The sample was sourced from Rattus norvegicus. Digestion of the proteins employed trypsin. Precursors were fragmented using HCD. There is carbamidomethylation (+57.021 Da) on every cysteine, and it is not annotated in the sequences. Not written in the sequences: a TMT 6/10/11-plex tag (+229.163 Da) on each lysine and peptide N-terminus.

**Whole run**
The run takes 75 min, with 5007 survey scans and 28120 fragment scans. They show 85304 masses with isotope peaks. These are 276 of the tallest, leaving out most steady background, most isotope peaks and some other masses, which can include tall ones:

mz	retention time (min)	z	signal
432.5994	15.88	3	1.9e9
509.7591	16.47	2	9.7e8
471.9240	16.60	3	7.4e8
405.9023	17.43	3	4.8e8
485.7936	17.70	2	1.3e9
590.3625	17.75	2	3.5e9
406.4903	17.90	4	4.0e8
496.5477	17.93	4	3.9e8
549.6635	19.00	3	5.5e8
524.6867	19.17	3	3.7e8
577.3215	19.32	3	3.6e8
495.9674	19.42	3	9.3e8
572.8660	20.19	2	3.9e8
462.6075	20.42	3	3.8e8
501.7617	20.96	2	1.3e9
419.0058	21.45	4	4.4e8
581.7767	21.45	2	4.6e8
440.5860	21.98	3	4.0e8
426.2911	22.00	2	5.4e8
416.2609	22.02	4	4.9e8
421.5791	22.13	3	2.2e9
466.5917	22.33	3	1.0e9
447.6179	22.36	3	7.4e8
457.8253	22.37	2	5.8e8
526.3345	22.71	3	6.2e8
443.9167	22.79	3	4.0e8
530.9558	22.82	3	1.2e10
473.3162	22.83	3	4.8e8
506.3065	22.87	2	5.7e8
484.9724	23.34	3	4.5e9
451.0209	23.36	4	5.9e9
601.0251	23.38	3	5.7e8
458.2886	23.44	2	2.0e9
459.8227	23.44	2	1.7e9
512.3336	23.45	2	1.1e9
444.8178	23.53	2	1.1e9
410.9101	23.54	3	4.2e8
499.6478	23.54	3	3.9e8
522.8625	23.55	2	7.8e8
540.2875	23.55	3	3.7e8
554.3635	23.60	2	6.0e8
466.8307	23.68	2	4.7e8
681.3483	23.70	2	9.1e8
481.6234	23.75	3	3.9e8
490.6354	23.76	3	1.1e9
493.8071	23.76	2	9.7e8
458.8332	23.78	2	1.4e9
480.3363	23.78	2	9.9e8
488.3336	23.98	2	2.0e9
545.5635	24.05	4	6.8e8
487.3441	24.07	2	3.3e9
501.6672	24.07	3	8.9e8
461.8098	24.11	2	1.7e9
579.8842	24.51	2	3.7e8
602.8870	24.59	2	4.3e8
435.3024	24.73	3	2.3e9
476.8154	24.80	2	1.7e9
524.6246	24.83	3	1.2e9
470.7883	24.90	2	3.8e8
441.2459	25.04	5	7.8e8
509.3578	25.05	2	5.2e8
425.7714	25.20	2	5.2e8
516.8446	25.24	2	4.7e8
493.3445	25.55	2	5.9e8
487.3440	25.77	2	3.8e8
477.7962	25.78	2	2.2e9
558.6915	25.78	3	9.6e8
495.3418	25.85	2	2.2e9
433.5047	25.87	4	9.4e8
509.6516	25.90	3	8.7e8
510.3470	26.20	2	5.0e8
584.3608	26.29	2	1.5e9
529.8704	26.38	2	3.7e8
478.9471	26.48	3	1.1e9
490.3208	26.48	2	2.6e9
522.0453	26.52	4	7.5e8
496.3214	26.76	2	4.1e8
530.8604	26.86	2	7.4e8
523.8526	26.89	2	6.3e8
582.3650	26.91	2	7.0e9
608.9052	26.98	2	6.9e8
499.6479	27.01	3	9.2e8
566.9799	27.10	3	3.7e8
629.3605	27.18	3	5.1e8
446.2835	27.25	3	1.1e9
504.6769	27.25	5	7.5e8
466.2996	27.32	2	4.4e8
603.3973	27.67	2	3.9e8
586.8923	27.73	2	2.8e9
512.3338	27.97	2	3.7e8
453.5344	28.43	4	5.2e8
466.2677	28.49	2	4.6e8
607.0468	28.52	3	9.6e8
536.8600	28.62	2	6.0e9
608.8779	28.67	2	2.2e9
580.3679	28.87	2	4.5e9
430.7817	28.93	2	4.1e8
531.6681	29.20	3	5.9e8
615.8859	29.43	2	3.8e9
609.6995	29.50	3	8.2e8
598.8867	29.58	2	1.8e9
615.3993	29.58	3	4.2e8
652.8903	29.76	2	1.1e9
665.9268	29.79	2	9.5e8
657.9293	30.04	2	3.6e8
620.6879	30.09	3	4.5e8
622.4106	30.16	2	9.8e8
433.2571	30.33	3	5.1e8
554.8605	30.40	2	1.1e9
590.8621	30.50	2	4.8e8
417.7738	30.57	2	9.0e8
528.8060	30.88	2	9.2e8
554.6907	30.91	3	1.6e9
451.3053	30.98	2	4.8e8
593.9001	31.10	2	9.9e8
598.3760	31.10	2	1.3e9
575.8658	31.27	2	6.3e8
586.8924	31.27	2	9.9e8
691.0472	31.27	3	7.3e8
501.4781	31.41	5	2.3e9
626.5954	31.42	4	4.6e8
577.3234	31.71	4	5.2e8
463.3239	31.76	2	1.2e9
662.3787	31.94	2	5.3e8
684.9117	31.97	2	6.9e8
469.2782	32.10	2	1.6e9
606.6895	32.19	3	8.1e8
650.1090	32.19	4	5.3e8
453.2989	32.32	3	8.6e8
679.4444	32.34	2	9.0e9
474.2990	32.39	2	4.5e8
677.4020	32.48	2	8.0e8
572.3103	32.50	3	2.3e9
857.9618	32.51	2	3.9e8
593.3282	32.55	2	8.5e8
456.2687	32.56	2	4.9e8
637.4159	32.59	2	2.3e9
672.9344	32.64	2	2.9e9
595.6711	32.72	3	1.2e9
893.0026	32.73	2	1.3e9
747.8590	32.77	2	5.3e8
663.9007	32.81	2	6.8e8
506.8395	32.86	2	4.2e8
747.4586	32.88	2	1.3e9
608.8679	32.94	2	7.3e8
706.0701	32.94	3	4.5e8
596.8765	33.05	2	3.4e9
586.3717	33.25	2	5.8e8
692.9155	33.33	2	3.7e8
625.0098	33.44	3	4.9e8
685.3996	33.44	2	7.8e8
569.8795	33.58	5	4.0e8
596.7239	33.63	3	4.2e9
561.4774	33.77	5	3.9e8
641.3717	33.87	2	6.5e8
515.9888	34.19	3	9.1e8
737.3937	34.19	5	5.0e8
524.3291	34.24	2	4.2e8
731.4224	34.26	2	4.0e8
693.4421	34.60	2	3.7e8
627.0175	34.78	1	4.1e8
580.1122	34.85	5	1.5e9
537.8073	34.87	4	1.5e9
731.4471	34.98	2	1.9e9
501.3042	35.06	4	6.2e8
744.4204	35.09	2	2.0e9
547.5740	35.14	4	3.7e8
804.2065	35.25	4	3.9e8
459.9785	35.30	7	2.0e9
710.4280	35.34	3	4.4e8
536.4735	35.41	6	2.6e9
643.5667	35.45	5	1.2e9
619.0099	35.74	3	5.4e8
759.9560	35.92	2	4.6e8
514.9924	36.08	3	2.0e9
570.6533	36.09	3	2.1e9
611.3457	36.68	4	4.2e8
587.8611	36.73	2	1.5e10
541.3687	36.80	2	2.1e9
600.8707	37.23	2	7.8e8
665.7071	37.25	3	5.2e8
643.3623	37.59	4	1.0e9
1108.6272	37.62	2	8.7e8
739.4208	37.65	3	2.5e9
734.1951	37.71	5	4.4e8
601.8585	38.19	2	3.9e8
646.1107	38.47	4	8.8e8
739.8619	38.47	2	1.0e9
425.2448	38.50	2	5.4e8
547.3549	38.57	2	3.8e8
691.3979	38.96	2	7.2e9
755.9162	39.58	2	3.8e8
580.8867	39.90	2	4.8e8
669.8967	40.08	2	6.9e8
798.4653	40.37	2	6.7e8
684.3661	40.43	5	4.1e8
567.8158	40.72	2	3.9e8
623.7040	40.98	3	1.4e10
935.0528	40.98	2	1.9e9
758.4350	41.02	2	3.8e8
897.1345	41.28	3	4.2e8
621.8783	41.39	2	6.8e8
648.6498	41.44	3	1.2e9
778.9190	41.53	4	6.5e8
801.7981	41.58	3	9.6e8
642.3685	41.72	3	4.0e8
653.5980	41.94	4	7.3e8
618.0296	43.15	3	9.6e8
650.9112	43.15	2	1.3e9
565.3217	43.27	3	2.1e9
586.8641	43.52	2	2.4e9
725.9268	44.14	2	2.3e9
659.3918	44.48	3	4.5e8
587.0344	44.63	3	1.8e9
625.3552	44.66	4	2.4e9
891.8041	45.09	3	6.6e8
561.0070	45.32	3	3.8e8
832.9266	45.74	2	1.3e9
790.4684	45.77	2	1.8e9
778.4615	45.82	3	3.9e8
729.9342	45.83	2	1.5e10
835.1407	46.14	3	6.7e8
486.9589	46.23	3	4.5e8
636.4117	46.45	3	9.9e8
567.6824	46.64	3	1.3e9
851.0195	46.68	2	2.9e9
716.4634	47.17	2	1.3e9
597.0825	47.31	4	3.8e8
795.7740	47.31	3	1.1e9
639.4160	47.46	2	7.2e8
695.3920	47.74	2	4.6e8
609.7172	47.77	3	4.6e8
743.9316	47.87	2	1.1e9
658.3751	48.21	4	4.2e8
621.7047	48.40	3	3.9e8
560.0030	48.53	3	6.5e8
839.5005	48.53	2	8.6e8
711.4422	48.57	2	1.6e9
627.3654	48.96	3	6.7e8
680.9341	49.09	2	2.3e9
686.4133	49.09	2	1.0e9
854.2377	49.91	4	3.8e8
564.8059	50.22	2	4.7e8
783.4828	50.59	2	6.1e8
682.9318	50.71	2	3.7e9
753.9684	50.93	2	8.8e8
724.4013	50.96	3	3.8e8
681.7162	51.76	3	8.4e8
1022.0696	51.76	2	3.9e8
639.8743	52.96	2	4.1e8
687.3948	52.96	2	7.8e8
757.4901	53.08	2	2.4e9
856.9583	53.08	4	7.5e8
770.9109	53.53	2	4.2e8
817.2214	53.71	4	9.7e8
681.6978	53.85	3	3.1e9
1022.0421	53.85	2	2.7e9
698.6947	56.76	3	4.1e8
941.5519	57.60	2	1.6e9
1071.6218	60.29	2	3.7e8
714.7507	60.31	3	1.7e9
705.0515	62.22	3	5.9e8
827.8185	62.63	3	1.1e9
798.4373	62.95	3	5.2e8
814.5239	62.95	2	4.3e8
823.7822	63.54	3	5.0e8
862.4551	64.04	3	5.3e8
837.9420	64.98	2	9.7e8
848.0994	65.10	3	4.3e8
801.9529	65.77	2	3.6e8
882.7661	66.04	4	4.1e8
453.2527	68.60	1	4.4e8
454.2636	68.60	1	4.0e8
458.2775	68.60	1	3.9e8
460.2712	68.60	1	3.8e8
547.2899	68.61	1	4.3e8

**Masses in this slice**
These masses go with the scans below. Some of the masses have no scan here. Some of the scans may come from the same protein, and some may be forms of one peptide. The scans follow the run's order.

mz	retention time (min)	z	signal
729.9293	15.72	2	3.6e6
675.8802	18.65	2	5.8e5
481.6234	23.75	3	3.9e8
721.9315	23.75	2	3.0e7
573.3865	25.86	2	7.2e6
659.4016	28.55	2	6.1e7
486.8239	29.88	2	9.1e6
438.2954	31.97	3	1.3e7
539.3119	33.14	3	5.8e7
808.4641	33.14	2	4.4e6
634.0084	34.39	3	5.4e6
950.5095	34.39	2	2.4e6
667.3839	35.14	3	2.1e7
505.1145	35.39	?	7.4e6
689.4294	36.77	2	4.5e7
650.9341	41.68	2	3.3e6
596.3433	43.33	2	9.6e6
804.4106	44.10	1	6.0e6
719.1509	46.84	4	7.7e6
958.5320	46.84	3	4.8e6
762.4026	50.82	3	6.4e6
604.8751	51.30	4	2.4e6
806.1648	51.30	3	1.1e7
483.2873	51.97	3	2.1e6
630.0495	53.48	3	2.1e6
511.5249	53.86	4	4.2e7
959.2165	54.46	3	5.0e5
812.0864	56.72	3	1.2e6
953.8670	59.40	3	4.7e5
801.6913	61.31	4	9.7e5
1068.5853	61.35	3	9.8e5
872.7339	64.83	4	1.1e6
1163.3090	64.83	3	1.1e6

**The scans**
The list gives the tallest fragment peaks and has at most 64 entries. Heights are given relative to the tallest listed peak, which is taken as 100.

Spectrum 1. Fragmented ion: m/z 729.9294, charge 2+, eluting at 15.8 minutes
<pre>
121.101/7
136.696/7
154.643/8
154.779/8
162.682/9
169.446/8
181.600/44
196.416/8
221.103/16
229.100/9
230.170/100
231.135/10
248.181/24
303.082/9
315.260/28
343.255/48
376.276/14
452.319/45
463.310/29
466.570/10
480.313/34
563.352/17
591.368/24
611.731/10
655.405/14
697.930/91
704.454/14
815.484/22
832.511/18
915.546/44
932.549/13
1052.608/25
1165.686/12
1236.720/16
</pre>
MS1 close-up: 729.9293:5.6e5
Fragment matches: y(1) (376.276), y(2) (463.310), y(3) (591.368), y(4) (704.454), y(5) (832.511), b(1) (343.255), b(2) (480.313), y(5)-NH3 (815.484), y(6)-CH4SO (915.546), y(7)-CH4SO (1052.608), b(3)-CH4SO (563.352), b(6)-CH4SO (932.549), a(1) (315.260), a(2) (452.319), precursor-CH4SO^2 (697.930), intact tag (230.170)
First choice: LHM[Oxidation]QLQSK [99%]

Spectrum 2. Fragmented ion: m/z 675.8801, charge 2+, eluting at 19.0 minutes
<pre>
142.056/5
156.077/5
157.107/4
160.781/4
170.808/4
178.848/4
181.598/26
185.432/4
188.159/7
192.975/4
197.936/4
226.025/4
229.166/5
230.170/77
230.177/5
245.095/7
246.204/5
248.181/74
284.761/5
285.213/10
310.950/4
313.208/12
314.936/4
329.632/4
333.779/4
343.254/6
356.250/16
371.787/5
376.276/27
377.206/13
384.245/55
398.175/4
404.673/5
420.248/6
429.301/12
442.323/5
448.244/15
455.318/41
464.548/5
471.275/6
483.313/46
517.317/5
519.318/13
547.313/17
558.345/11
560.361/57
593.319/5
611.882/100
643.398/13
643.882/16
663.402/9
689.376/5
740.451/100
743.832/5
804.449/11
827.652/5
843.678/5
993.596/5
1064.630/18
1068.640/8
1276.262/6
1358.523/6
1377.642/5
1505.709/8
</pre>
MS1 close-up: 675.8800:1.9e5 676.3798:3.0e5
Fragment matches: y(1) (376.276), y(3) (560.361), y(5) (804.449), b(1) (377.206), b(2) (448.244), b(3) (547.313), y(4)-CH4SO (643.398), y(5)-CH4SO (740.451), b(2)-CH4SO (384.245), b(3)-CH4SO (483.313), a(2) (420.248), a(3) (519.318), precursor-CH4SO^2 (643.882), intact tag (230.170)
First choice: M[Oxidation]AVPM[Oxidation]PSK [95%]

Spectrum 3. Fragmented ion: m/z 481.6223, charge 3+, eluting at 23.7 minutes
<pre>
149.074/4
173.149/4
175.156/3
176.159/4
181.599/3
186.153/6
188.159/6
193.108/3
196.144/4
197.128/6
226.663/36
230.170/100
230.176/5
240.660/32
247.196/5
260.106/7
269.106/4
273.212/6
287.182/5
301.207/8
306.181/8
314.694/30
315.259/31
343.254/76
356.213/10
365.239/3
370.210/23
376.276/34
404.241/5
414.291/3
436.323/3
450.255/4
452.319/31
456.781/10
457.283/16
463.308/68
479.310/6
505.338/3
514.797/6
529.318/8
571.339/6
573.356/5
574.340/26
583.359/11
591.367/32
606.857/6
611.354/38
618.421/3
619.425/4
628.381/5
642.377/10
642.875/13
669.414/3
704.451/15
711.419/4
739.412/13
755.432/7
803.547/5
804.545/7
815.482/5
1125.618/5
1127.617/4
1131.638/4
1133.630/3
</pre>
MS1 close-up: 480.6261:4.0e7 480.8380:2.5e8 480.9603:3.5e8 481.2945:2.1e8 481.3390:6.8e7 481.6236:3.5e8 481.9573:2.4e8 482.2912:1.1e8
Against scan 1, this peptide measures about 16.00 Da lighter. The peaks in common include that scan's b(1), y(1), y(2), y(3) and y(4).
Fragment matches: y(1) (376.276), y(2) (463.308), y(3) (591.367), y(4) (704.451), b(1) (343.254), b(2)^2 (240.660), b(3) (611.354), b(3)^2 (306.181), b(4) (739.412), b(4)^2 (370.210), y(3)-H2O (573.356), y(3)-NH3 (574.340), y(3)-H2O^2 (287.182), y(5)-NH3 (815.482), a(1) (315.259), a(2) (452.319), a(3) (583.359), a(4) (711.419), MQ internal (260.106), HM internal (269.106), intact tag (230.170)
First choice: LHMQLQSK [99%]

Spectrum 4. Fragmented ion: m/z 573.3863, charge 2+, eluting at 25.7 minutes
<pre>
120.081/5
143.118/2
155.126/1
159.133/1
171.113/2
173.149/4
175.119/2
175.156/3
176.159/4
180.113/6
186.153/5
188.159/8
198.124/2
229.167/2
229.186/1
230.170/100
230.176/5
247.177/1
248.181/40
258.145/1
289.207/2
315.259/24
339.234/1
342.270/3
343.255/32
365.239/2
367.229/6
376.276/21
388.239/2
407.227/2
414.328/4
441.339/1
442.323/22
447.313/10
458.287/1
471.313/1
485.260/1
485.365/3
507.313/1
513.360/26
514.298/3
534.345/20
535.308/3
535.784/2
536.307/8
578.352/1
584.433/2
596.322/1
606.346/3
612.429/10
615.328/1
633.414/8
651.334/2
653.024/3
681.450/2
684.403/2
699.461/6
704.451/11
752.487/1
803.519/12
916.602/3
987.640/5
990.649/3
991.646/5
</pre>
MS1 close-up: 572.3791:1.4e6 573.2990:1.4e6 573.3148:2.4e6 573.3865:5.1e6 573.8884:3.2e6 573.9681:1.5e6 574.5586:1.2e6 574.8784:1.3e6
Fragment matches: y(1) (376.276), y(2) (447.313), y(3) (534.345), y(4) (633.414), y(5) (704.451), y(6) (803.519), b(1) (343.255), b(2) (442.323), b(3) (513.360), b(4) (612.429), b(5) (699.461), b(5)-H2O (681.450), b(6)-H2O (752.487), a(1) (315.259), a(2) (414.328), a(3) (485.365), a(4) (584.433), VA-CO internal (143.118), VA internal (171.113), AVS internal (258.145), intact tag (230.170)
First choice: IVAVSAK [99%]

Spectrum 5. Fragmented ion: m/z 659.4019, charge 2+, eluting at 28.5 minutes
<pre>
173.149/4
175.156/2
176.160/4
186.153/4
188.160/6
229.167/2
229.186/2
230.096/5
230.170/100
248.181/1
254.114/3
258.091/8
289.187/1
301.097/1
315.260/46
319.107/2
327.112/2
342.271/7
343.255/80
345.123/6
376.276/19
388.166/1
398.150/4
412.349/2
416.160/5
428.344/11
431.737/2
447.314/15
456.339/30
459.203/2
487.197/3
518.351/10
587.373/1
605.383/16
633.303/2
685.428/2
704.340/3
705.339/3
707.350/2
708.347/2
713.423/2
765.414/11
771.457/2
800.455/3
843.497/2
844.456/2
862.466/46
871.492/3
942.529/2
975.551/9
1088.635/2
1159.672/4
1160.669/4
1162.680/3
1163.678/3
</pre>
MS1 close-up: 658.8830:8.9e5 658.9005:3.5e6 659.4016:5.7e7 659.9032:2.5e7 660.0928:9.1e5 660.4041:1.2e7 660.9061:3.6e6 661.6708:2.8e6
Fragment matches: y(1) (376.276), y(2) (447.314), y(3) (518.351), y(4) (605.383), y(5) (765.414), y(6) (862.466), y(6)^2 (431.737), y(7) (975.551), b(1) (343.255), b(2) (456.339), b(4) (713.423), b(5) (800.455), b(6) (871.492), b(7) (942.529), y(4)-H2O (587.373), y(6)-H2O (844.456), a(1) (315.260), a(2) (428.344), a(4) (685.428), a(6) (843.497), PC-CO internal (230.096), PC internal (258.091), CSA-H2O internal (301.097), CSA internal (319.107), PCS-H2O internal (327.112), PCS internal (345.123), PCSA internal (416.160), PCSAA internal (487.197), intact tag (230.170)
First choice: LLPCSAAK [99%]

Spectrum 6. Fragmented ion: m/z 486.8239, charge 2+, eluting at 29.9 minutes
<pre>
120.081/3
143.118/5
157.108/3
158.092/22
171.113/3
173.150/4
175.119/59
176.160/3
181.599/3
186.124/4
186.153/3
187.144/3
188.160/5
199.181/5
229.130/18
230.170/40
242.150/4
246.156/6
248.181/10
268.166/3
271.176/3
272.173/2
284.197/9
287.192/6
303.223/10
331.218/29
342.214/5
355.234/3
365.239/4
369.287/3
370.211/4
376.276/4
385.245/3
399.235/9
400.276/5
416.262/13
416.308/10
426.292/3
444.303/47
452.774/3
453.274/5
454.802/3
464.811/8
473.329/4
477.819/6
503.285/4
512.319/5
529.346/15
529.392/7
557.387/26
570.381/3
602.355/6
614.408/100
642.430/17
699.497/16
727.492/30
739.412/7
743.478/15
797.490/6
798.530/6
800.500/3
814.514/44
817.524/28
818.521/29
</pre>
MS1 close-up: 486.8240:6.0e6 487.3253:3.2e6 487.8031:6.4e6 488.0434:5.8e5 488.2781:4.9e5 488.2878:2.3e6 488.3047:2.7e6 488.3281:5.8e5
Fragment matches: y(1) (175.119), y(2) (246.156), y(4) (416.262), y(5) (529.346), y(6) (642.430), b(1) (331.218), b(2) (444.303), b(3) (557.387), b(4) (614.408), b(5) (727.492), b(6) (798.530), y(1)-H2O (157.108), y(1)-NH3 (158.092), y(2)-NH3 (229.130), y(3)-NH3 (342.214), y(4)-NH3 (399.235), y(5)-NH3 (512.319), b(2)-H2O (426.292), a(1) (303.223), a(2) (416.308), a(3) (529.392), a(5) (699.497), precursor-H2O^2 (477.819), IG-CO internal (143.118), IG internal (171.113), GLA internal (242.150), LIG internal (284.197), IGLA internal (355.234), intact tag (230.170)
First choice: TLIGLAR [30%]; TILGIAR [30%]; TILGLAR [30%]
Leucine and isoleucine cannot be told apart here.

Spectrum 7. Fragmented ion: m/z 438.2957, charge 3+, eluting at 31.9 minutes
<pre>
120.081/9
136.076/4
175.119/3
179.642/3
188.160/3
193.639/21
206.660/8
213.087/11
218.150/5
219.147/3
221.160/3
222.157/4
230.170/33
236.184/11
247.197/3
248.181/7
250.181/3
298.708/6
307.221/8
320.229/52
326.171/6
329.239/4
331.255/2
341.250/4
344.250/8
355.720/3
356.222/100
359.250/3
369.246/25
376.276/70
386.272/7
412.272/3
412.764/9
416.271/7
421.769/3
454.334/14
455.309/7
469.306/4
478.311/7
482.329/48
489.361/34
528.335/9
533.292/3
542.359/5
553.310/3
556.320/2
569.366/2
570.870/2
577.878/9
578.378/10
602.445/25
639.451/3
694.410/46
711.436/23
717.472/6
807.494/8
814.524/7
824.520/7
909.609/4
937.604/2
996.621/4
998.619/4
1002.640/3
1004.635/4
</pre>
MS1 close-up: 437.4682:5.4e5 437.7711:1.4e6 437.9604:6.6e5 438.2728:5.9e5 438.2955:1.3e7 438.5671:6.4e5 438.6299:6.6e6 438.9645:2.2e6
Fragment matches: y(1) (376.276), y(2) (489.361), y(3) (602.445), y(4) (717.472), y(5) (814.524), b(1) (386.272), b(1)^2 (193.639), b(2)^2 (250.181), b(3)^2 (298.708), b(4) (711.436), b(4)^2 (356.222), b(5) (824.520), b(5)^2 (412.764), b(6) (937.604), b(6)^2 (469.306), y(1)-NH3 (359.250), b(2)-NH3 (482.329), b(4)-NH3 (694.410), b(5)-NH3 (807.494), a(6) (909.609), PD internal (213.087), LPD internal (326.171), intact tag (230.170)
First choice: RLPDLIK [99%]

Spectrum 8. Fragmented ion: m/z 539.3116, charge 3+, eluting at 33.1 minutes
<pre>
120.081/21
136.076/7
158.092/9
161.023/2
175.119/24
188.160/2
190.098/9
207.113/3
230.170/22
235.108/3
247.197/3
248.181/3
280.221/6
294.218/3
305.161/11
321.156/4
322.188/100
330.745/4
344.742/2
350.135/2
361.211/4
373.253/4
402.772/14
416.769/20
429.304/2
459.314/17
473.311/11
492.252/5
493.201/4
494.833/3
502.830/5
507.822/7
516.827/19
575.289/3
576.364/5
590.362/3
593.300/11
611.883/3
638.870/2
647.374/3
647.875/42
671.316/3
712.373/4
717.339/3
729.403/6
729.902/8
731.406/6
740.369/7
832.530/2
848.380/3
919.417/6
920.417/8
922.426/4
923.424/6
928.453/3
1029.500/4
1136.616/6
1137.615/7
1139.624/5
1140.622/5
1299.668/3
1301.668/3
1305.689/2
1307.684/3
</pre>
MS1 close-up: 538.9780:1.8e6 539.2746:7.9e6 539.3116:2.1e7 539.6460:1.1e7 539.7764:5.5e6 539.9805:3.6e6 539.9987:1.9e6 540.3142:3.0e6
Fragment matches: y(1) (175.119), y(2) (322.188), y(5) (671.316), y(8) (928.453), y(9) (1029.500), b(1)^2 (294.218), b(2)^2 (344.742), b(3)^2 (373.253), b(4) (832.530), b(4)^2 (416.769), b(5)^2 (473.311), b(6)^2 (516.827), b(7)^2 (590.362), b(8)^2 (647.875), y(1)-NH3 (158.092), y(2)-NH3 (305.161), b(6)-H2O^2 (507.822), b(8)-H2O^2 (638.870), SF-CO internal (207.113), SF internal (235.108), SFD internal (350.135), imm F (120.081), intact tag (230.170)
First choice: KTGSISFDFR [99%]

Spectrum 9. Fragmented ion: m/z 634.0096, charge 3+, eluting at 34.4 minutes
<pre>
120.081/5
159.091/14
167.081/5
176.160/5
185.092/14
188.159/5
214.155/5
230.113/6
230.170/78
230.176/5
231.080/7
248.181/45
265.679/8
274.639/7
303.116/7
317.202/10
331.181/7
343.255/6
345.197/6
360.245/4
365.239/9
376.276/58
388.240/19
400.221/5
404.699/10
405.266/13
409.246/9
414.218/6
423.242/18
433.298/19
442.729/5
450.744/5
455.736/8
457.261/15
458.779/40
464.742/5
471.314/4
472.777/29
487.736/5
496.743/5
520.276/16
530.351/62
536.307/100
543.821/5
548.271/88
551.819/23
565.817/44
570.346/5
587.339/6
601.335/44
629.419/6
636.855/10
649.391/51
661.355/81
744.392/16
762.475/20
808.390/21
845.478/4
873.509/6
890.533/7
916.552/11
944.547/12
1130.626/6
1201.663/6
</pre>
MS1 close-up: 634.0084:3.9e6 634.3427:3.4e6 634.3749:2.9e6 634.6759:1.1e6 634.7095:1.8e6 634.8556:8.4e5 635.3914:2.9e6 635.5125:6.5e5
Fragment matches: y(1) (376.276), y(2) (536.307), y(3) (649.391), y(4) (762.475), y(5) (890.533), b(1) (317.202), b(2) (388.240), b(3) (548.271), b(4) (661.355), b(5) (808.390), y(5)-NH3 (873.509), b(5)-CH4SO (744.392), a(2) (360.245), a(3) (520.276), TQ internal (230.113), intact tag (230.170)
First choice: SACLM[Oxidation]TTQLICK [99%]

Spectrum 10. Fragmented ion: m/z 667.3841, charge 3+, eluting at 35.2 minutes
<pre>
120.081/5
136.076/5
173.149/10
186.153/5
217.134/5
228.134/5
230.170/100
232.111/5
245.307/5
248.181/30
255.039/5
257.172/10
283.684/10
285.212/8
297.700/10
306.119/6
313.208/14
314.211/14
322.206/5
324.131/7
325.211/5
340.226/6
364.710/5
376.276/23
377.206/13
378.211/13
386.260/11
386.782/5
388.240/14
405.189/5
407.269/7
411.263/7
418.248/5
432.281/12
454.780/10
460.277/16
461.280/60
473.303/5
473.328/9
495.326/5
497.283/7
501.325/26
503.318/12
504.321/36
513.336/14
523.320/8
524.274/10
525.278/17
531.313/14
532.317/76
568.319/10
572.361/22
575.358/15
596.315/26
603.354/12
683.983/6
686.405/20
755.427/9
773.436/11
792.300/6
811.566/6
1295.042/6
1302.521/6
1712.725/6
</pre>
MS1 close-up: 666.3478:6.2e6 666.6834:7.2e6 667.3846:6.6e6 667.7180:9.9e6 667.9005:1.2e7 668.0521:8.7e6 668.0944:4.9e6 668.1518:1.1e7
Fragment matches: y(1) (376.276), y(2) (513.336), y(2)^2 (257.172), b(2) (388.240), b(3) (501.325), b(4) (572.361), b(5) (686.405), b(6) (773.436), y(2)-H2O (495.326), b(6)-H2O (755.427), a(3) (473.328), intact tag (230.170)
First choice: GTIANSLTCVQLHK [99%]

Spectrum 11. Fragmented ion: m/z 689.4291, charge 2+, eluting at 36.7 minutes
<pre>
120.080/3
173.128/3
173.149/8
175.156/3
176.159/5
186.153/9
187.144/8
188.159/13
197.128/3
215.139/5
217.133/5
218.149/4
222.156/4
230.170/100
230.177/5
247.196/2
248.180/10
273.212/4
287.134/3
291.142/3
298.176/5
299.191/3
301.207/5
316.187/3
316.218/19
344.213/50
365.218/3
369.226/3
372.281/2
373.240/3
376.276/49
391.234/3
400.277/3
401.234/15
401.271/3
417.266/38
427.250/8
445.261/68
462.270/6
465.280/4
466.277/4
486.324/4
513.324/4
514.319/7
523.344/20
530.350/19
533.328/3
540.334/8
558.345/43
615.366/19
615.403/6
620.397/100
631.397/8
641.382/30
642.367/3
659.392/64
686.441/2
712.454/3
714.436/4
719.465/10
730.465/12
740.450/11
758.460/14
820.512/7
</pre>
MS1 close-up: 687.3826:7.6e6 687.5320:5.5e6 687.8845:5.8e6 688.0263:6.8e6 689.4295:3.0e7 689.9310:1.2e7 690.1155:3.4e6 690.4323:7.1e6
Fragment matches: y(1) (376.276), y(2) (523.344), y(3) (620.397), y(4) (719.465), y(5) (820.512), b(1) (344.213), b(2) (445.261), b(3) (558.345), b(4) (659.392), b(5) (758.460), b(2)-H2O (427.250), b(3)-H2O (540.334), b(4)-H2O (641.382), b(4)-NH3 (642.367), b(5)-H2O (740.450), a(1) (316.218), a(2) (417.266), a(3) (530.350), a(4) (631.397), a(5) (730.465), TI-CO internal (187.144), VP internal (197.128), TI internal (215.139), TVP internal (298.176), TIT internal (316.187), imm F (120.080), intact tag (230.170)
First choice: NTITVPFK [99%]

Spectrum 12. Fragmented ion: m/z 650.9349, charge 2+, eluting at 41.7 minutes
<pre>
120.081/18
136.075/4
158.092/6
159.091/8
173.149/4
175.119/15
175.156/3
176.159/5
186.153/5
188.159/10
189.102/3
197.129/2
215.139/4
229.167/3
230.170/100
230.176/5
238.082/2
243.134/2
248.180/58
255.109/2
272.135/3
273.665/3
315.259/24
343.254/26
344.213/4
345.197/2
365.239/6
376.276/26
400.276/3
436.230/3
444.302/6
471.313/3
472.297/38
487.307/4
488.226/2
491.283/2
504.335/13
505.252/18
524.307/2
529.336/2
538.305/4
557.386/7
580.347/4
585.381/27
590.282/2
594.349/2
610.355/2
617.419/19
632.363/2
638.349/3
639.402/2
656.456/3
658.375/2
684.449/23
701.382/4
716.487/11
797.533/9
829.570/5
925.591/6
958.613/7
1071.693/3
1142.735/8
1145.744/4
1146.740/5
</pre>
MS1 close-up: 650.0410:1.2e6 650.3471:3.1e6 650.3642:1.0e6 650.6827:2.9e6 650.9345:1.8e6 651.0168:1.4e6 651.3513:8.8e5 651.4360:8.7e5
Fragment matches: y(1) (376.276), y(2) (504.335), y(3) (617.419), y(4) (716.487), y(5) (829.570), y(6) (958.613), b(1) (343.254), b(2) (472.297), b(3) (585.381), b(4) (684.449), b(5) (797.533), b(6) (925.591), y(2)-NH3 (487.307), a(1) (315.259), a(2) (444.302), a(3) (557.386), a(4) (656.456), EI-CO internal (215.139), EI internal (243.134), intact tag (230.170)
First choice: IEIVLQK [99%]

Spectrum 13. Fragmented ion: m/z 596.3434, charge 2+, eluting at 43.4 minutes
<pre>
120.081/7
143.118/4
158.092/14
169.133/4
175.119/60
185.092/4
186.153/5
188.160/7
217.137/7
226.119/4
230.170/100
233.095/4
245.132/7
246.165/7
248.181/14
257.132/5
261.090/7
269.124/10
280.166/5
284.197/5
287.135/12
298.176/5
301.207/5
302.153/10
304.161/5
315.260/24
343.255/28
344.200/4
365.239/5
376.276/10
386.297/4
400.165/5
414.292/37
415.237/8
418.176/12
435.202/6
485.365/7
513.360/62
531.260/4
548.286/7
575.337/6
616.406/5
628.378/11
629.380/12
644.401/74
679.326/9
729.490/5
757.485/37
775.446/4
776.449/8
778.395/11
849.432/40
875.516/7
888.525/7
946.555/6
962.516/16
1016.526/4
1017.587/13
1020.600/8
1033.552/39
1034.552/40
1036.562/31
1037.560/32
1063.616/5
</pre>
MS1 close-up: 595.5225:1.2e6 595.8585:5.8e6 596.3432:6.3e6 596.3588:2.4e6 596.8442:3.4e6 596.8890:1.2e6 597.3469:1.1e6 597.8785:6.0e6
Fragment matches: y(1) (175.119), y(2) (304.161), y(3) (435.202), y(4) (548.286), y(5) (679.326), y(6) (778.395), y(7) (849.432), b(1) (343.255), b(2) (414.292), b(3) (513.360), b(4) (644.401), b(5) (757.485), b(6) (888.525), y(1)-NH3 (158.092), y(2)-NH3 (287.135), y(3)-NH3 (418.176), y(4)-NH3 (531.260), a(1) (315.260), a(2) (386.297), a(3) (485.365), a(4) (616.406), a(5) (729.490), ML-CO internal (217.137), ME-CO internal (233.095), ML internal (245.132), ME internal (261.090), AVM internal (302.153), VML internal (344.200), AVML internal (415.237), intact tag (230.170)
First choice: IAVMLMER [99%]

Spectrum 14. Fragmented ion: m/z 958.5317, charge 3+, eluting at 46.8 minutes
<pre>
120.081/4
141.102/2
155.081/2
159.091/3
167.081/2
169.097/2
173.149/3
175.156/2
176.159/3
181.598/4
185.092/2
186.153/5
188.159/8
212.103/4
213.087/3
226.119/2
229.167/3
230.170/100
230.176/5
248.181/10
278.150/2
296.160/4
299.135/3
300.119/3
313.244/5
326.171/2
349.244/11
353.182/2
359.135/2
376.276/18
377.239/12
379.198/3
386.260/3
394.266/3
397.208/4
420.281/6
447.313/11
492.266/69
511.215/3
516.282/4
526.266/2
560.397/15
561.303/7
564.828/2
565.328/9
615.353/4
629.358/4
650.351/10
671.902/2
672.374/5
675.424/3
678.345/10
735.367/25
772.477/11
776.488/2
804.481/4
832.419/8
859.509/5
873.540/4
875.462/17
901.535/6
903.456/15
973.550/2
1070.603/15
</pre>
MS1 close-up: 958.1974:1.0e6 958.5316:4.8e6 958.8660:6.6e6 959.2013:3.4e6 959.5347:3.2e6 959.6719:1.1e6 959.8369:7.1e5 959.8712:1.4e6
Fragment matches: y(1) (376.276), y(2) (447.313), y(3) (560.397), y(4) (675.424), y(5) (772.477), y(6) (859.509), y(7) (973.550), y(8) (1070.603), b(1) (377.239), b(2) (492.266), b(3) (678.345), b(4) (735.367), b(5) (832.419), b(6) (903.456), a(1) (349.244), a(3) (650.351), a(6) (875.462), PA-CO internal (141.102), GP internal (155.081), SP-H2O internal (167.081), PA internal (169.097), SP internal (185.092), PN internal (212.103), PD internal (213.087), GPA internal (226.119), PPT-H2O internal (278.150), PPT internal (296.160), PNS internal (299.135), SPD internal (300.119), PDL internal (326.171), DWG internal (359.135), PPTT internal (397.208), PNSPD internal (511.215), PTTFK internal (804.481), PPTTFK internal (901.535), imm F (120.081), imm W (159.091), intact tag (230.170)
First choice: FDWGPAPPTTFKPNSPDLAK [99%]

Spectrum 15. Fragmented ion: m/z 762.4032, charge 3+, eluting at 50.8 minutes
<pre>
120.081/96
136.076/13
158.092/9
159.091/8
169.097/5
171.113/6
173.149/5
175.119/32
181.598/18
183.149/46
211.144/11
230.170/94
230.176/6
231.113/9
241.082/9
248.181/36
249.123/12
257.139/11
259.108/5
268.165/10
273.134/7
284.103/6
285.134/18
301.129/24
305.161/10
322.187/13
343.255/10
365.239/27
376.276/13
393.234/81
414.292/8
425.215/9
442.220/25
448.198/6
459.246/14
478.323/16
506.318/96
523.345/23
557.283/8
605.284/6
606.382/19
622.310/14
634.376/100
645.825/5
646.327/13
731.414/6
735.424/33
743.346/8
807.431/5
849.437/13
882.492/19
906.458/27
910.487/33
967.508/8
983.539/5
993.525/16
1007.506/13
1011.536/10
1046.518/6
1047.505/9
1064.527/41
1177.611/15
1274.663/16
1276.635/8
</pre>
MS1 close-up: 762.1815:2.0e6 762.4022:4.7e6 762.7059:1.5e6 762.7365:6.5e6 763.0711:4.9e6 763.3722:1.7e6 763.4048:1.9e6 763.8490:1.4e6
Fragment matches: y(1) (175.119), y(2) (322.187), y(3) (459.246), y(4) (622.310), y(7) (849.437), y(8) (906.458), y(9) (1007.506), y(10) (1064.527), y(11) (1177.611), y(12) (1274.663), b(1) (393.234), b(2) (506.318), b(3) (634.376), b(5) (910.487), b(6) (1011.536), y(1)-NH3 (158.092), y(2)-NH3 (305.161), y(3)-NH3 (442.220), y(4)-NH3 (605.284), y(10)-H2O (1046.518), y(10)-NH3 (1047.505), b(6)-H2O (993.525), a(1) (365.239), a(2) (478.323), a(3) (606.382), a(5) (882.492), a(6) (983.539), LG internal (171.113), PL-CO internal (183.149), PL internal (211.144), FT-H2O internal (231.113), FT internal (249.123), HF-CO internal (257.139), PLG internal (268.165), YH-CO internal (273.134), HF internal (285.134), YH internal (301.129), YHF internal (448.198), imm F (120.081), imm Y (136.076), intact tag (230.170)
First choice: YLQEFTPLGTGGGLYHFR [99%]

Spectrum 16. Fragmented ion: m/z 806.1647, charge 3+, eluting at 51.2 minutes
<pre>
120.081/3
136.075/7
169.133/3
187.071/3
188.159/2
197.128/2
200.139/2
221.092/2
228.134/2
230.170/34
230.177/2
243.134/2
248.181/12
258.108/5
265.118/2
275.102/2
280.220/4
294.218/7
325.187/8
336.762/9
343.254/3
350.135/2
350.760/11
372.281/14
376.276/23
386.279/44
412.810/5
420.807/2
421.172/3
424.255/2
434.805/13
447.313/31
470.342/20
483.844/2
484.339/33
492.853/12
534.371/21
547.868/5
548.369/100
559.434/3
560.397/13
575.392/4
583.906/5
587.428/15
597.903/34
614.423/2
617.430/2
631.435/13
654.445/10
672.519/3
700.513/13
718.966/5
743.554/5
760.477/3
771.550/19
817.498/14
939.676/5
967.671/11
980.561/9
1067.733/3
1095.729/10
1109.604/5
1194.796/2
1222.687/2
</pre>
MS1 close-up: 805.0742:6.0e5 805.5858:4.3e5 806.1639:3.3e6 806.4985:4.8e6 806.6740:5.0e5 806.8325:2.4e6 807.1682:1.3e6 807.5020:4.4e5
Fragment matches: y(1) (376.276), y(2) (447.313), y(3) (560.397), y(4) (631.435), y(5) (760.477), y(6) (817.498), y(7) (980.561), y(8) (1109.604), y(9) (1222.687), b(1) (587.428), b(1)^2 (294.218), b(2) (700.513), b(2)^2 (350.760), b(3) (771.550), b(3)^2 (386.279), b(4)^2 (434.805), b(5) (967.671), b(5)^2 (484.339), b(6) (1095.729), b(6)^2 (548.369), b(7) (1194.796), b(7)^2 (597.903), b(8)^2 (654.445), b(9)^2 (718.966), a(1) (559.434), a(2) (672.519), a(3) (743.554), a(5) (939.676), a(6) (1067.733), PV-CO internal (169.133), GE internal (187.071), PV internal (197.128), VQ-CO internal (200.139), YG internal (221.092), VQ internal (228.134), LE internal (243.134), GEA internal (258.108), PVQ internal (325.187), EYG internal (350.135), YGEA internal (421.172), PVQV internal (424.255), imm Y (136.075), intact tag (230.170)
First choice: KLAPVQVLEYGEAIAK [99%]

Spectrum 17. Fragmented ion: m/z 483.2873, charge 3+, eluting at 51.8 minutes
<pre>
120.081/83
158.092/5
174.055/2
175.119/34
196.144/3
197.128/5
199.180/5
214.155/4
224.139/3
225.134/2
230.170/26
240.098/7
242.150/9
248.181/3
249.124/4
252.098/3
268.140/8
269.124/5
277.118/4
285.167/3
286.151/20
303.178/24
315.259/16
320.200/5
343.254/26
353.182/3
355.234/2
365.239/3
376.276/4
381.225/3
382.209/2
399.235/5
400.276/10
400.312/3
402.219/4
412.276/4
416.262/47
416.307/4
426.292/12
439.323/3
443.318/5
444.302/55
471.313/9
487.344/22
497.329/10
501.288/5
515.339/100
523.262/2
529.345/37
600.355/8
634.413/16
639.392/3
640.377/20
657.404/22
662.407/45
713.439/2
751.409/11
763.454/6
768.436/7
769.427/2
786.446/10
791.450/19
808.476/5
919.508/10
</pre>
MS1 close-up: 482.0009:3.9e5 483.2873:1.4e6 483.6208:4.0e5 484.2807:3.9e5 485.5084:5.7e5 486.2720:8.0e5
Fragment matches: y(1) (175.119), y(2) (303.178), y(3) (416.262), y(4) (529.345), y(5) (657.404), y(6) (786.446), b(1) (343.254), b(2) (444.302), b(3) (515.339), b(4) (662.407), b(5) (791.450), b(6) (919.508), y(1)-NH3 (158.092), y(2)-H2O (285.167), y(2)-NH3 (286.151), y(3)-NH3 (399.235), y(5)-NH3 (640.377), y(6)-H2O (768.436), y(6)-NH3 (769.427), b(2)-H2O (426.292), b(3)-H2O (497.329), a(1) (315.259), a(2) (416.307), a(3) (487.344), a(4) (634.413), a(5) (763.454), QL-CO internal (214.155), QL internal (242.150), FE-CO internal (249.124), FE internal (277.118), QLI internal (355.234), imm F (120.081), intact tag (230.170)
First choice: ITAFEQLIQR [99%]

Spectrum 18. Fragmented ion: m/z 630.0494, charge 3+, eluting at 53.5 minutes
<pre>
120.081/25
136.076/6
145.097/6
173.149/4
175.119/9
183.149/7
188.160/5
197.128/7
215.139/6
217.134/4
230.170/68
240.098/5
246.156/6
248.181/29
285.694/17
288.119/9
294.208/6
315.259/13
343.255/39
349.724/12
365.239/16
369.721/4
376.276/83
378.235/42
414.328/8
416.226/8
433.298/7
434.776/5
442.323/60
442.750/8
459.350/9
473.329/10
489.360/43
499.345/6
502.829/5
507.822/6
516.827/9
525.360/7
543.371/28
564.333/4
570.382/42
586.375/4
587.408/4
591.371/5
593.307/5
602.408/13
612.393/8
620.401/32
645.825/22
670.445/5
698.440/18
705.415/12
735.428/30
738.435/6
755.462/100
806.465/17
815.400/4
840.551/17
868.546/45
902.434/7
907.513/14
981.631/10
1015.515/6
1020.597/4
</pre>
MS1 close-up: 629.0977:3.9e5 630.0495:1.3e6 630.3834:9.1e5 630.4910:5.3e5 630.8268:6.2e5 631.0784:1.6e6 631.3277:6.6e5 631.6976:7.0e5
Fragment matches: y(1) (376.276), y(2) (489.360), y(3) (620.401), y(4) (735.428), y(5) (806.465), y(6) (907.513), y(7) (1020.597), b(1) (343.255), b(2) (442.323), b(3) (570.382), b(4) (698.440), b(5) (755.462), b(6) (868.546), b(7) (981.631), b(5)-NH3 (738.435), a(1) (315.259), a(2) (414.328), a(4) (670.445), a(6) (840.551), LT-H2O internal (197.128), LT internal (215.139), TAD internal (288.119), intact tag (230.170)
First choice: LVQQGLLTADMLK [99%]

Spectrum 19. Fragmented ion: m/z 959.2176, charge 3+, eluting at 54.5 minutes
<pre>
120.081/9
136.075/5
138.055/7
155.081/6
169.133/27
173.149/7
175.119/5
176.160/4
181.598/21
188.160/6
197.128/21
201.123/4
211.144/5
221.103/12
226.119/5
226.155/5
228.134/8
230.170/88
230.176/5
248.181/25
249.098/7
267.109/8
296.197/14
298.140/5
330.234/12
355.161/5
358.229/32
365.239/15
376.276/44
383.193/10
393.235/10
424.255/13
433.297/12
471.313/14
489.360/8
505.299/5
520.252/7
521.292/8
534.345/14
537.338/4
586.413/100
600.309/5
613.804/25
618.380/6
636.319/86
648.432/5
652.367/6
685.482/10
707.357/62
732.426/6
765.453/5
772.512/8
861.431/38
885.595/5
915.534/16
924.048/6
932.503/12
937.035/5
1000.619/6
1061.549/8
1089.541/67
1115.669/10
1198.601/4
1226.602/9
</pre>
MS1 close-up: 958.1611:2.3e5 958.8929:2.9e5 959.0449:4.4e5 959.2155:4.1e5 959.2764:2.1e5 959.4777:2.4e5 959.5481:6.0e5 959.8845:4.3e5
Fragment matches: y(1) (376.276), y(2) (489.360), y(3) (586.413), y(4) (685.482), y(5) (772.512), y(6) (885.595), y(7) (1000.619), b(1) (393.235), b(2) (521.292), b(3) (636.319), b(4) (707.357), b(6) (861.431), b(8) (1089.541), b(9) (1226.602), b(9)^2 (613.804), a(1) (365.239), a(8) (1061.549), a(9) (1198.601), PG internal (155.081), PV-CO internal (169.133), PV internal (197.128), LS internal (201.123), IP internal (211.144), APG internal (226.119), VQ internal (228.134), EH-H2O internal (249.098), EH internal (267.109), PVV internal (296.197), PGVE internal (383.193), PVVQ internal (424.255), PGVEH internal (520.252), PVVQI internal (537.338), PVVQID internal (652.367), imm Y (136.075), intact tag (230.170)
First choice: YQDAPGVEHIPVVQIDLSVPLK [99%]

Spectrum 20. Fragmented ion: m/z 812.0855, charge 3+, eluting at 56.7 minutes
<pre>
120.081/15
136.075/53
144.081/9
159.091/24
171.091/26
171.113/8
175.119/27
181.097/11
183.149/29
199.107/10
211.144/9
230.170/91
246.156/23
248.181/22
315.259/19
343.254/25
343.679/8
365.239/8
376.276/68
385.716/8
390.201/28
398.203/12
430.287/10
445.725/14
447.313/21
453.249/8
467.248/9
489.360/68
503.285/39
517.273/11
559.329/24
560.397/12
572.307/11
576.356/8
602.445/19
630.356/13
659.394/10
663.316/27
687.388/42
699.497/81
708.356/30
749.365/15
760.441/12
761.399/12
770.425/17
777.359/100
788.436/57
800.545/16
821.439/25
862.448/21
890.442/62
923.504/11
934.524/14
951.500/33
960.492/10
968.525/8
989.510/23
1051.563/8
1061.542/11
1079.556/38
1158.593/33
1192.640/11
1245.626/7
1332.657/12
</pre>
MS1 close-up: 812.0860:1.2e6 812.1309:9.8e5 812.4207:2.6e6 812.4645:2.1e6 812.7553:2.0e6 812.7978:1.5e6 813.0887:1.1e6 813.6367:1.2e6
Fragment matches: y(1) (175.119), y(2) (246.156), y(5) (517.273), y(6) (630.356), y(7) (761.399), y(9) (960.492), y(10) (1061.542), y(11) (1158.593), y(12) (1245.626), y(13) (1332.657), b(1) (390.201), b(2) (503.285), b(3) (663.316), b(4) (777.359), b(5) (890.442), b(6) (989.510), a(4) (749.365), a(5) (862.448), PTAQ internal (398.203), intact tag (230.170)
First choice: CLCNLVLSSPTAQMLAAEAR [99%]

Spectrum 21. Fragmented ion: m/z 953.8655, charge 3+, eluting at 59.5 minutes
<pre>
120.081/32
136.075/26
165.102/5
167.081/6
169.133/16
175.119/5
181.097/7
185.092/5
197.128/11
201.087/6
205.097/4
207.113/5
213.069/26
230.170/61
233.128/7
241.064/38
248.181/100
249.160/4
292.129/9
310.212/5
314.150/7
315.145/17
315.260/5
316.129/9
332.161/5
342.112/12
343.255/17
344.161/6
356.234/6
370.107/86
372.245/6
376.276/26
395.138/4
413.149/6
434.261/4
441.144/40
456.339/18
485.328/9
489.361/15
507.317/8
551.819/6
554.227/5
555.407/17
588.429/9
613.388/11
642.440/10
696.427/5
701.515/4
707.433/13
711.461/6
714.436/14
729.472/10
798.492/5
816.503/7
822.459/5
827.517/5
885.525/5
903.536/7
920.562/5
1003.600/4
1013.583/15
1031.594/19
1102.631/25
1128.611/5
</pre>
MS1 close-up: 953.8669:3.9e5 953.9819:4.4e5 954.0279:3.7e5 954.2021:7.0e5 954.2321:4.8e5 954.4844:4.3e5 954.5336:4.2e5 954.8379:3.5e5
Fragment matches: y(1) (376.276), y(2) (489.361), y(3) (588.429), y(4) (701.515), b(2) (372.245), b(3) (485.328), b(4) (613.388), b(5) (714.436), b(6) (827.517), b(8) (1013.583), b(9) (1128.611), b(5)-H2O (696.427), imm Y (136.075), intact tag (230.170)
First choice: AALQTIGEDQGQNPYTELLVLK [99%]

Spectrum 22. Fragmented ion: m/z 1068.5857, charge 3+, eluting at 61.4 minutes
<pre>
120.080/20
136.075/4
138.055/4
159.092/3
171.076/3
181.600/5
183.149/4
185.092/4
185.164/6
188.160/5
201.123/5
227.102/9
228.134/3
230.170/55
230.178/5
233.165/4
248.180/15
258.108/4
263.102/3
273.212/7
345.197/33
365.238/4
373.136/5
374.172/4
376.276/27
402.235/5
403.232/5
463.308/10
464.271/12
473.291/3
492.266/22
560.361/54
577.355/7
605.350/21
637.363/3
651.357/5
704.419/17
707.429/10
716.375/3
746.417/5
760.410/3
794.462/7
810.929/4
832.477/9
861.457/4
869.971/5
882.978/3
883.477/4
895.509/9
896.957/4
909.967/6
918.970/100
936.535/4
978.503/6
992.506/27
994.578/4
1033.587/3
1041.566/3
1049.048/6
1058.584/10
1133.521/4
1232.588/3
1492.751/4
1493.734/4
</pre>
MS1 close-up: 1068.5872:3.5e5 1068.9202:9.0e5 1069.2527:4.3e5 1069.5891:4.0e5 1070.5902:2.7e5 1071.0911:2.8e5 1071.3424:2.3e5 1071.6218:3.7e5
Fragment matches: y(1) (376.276), y(2) (463.308), y(3) (560.361), y(4) (707.429), y(5) (794.462), y(6) (895.509), y(7) (994.578), b(1) (345.197), b(2) (492.266), b(3) (605.350), b(4) (704.419), b(5) (832.477), b(9)^2 (651.357), b(11)^2 (760.410), b(12)^2 (810.929), b(13)^2 (861.457), b(14)^2 (918.970), b(15)^2 (992.506), b(16)^2 (1049.048), y(14)-NH3^2 (869.971), b(7)-NH3 (1058.584), b(10)-NH3^2 (716.375), b(14)-H2O^2 (909.967), a(2) (464.271), a(3) (577.355), PS internal (185.092), VT internal (201.123), PE internal (227.102), VQ internal (228.134), DF internal (263.102), PEF internal (374.172), imm F (120.080), intact tag (230.170)
First choice: DFIVQSRPEFATTDFILVTSFPSK [99%]

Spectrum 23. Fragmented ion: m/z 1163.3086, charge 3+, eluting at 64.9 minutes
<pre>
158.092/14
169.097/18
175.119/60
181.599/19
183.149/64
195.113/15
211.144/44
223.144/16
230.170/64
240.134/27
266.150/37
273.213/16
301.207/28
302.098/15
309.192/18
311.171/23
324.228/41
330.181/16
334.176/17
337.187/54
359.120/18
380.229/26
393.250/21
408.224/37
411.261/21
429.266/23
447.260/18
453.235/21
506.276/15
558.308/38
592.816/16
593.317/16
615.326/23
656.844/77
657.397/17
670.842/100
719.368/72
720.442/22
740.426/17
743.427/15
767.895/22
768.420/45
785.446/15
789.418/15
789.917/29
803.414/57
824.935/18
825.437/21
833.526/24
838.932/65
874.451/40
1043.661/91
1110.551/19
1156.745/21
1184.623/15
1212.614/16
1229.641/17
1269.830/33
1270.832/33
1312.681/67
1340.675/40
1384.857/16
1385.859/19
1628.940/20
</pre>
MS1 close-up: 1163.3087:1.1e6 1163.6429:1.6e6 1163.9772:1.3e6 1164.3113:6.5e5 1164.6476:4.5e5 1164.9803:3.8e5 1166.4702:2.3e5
Fragment matches: y(1) (175.119), y(6) (720.442), y(7) (833.526), y(9) (1043.661), y(10) (1156.745), y(11) (1269.830), y(12) (1384.857), b(1) (301.207), b(2) (429.266), b(3) (558.308), b(5) (785.446), b(7)^2 (506.276), b(10) (1212.614), b(11) (1340.675), b(11)^2 (670.842), b(12)^2 (719.368), b(13)^2 (767.895), b(14)^2 (803.414), b(15)^2 (838.932), b(16)^2 (874.451), y(1)-NH3 (158.092), b(5)-NH3 (768.420), a(1) (273.213), a(10) (1184.623), a(11) (1312.681), PA internal (169.097), LP-CO internal (183.149), PP internal (195.113), LP internal (211.144), PAA internal (240.134), PPA internal (266.150), ADD internal (302.098), PAAA internal (311.171), LLP internal (324.228), SFV internal (334.176), PPAA internal (337.187), GADD internal (359.120), PPAAA internal (408.224), PILS internal (411.261), LSFV internal (447.260), PILSFV internal (657.397), intact tag (230.170), y(11) iso1 (1270.832), y(12) iso1 (1385.859)
First choice: AQEARPEGGSQPPAAAIGADDLLPILSFVVLR [99%]

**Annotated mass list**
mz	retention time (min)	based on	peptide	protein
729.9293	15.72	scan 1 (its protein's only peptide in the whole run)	LHM[Oxidation]QLQSK	Napb (rests on one peptide)
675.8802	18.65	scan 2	M[Oxidation]AVPM[Oxidation]PSK	Dip2c
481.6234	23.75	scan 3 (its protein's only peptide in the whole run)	LHMQLQSK	Napb (rests on one peptide)
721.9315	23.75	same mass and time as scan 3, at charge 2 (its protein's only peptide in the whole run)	LHMQLQSK	Napb (rests on one peptide)
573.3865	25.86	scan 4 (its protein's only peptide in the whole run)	IVAVSAK	Cdk5r1 (rests on one peptide)
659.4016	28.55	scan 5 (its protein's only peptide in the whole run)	LLPCSAAK	Kcnip4 (rests on one peptide)
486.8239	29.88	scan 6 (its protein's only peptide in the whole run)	TLIGLAR (I or L uncertain)	Clps (or a close relative) (rests on one peptide)
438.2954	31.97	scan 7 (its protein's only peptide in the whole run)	RLPDLIK	Gfpt1 (rests on one peptide)
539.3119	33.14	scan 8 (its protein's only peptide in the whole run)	KTGSISFDFR	Nrxn1 (rests on one peptide)
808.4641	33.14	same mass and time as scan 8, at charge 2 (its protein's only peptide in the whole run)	KTGSISFDFR	Nrxn1 (rests on one peptide)
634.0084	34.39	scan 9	SACLM[Oxidation]TTQLICK	Dip2c
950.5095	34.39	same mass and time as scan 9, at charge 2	SACLM[Oxidation]TTQLICK	Dip2c
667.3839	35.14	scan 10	GTIANSLTCVQLHK	Dip2c
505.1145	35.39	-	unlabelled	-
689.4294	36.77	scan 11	NTITVPFK	Purg
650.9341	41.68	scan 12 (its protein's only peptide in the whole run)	IEIVLQK	Cyb5r4 (rests on one peptide)
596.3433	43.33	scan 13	IAVMLMER	Dip2c
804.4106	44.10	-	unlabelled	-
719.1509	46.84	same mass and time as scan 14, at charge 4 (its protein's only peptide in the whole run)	FDWGPAPPTTFKPNSPDLAK	Pcdh9 (rests on one peptide)
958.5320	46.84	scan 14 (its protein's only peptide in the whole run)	FDWGPAPPTTFKPNSPDLAK	Pcdh9 (rests on one peptide)
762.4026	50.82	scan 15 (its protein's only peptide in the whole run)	YLQEFTPLGTGGGLYHFR	Gmppa (rests on one peptide)
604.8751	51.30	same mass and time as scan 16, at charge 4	KLAPVQVLEYGEAIAK	Sorbs1
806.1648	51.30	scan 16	KLAPVQVLEYGEAIAK	Sorbs1
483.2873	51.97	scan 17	ITAFEQLIQR	Sorbs1
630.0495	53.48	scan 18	LVQQGLLTADMLK	Supv3l1
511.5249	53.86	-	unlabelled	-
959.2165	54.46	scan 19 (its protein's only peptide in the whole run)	YQDAPGVEHIPVVQIDLSVPLK	Ap3d1 (rests on one peptide)
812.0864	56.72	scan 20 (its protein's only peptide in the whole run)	CLCNLVLSSPTAQMLAAEAR	Ric8a (rests on one peptide)
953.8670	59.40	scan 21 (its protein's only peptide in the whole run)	AALQTIGEDQGQNPYTELLVLK	Wdr41 (rests on one peptide)
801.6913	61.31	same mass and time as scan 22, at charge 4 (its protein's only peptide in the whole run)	DFIVQSRPEFATTDFILVTSFPSK	Ubxn2b (rests on one peptide)
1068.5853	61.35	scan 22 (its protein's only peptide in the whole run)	DFIVQSRPEFATTDFILVTSFPSK	Ubxn2b (rests on one peptide)
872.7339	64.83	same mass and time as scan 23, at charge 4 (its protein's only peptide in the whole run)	AQEARPEGGSQPPAAAIGADDLLPILSFVVLR	Vps9d1 (rests on one peptide)
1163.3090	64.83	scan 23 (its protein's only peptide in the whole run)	AQEARPEGGSQPPAAAIGADDLLPILSFVVLR	Vps9d1 (rests on one peptide)

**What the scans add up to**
- Scans 2, 9, 10 and 13: 4 peptides of Disco-interacting protein 2 homolog C (Dip2c, D3ZZB0). These scans cover residues 164-171, 1056-1069, 1074-1081 and 1141-1152 of its 1616 residues.
- Scans 16 and 17: 2 peptides of Sorbin and SH3 domain containing 1 (Sorbs1, A0ABK0LDC1). These scans cover residues 744-753 and 1178-1193 of its 1623 residues.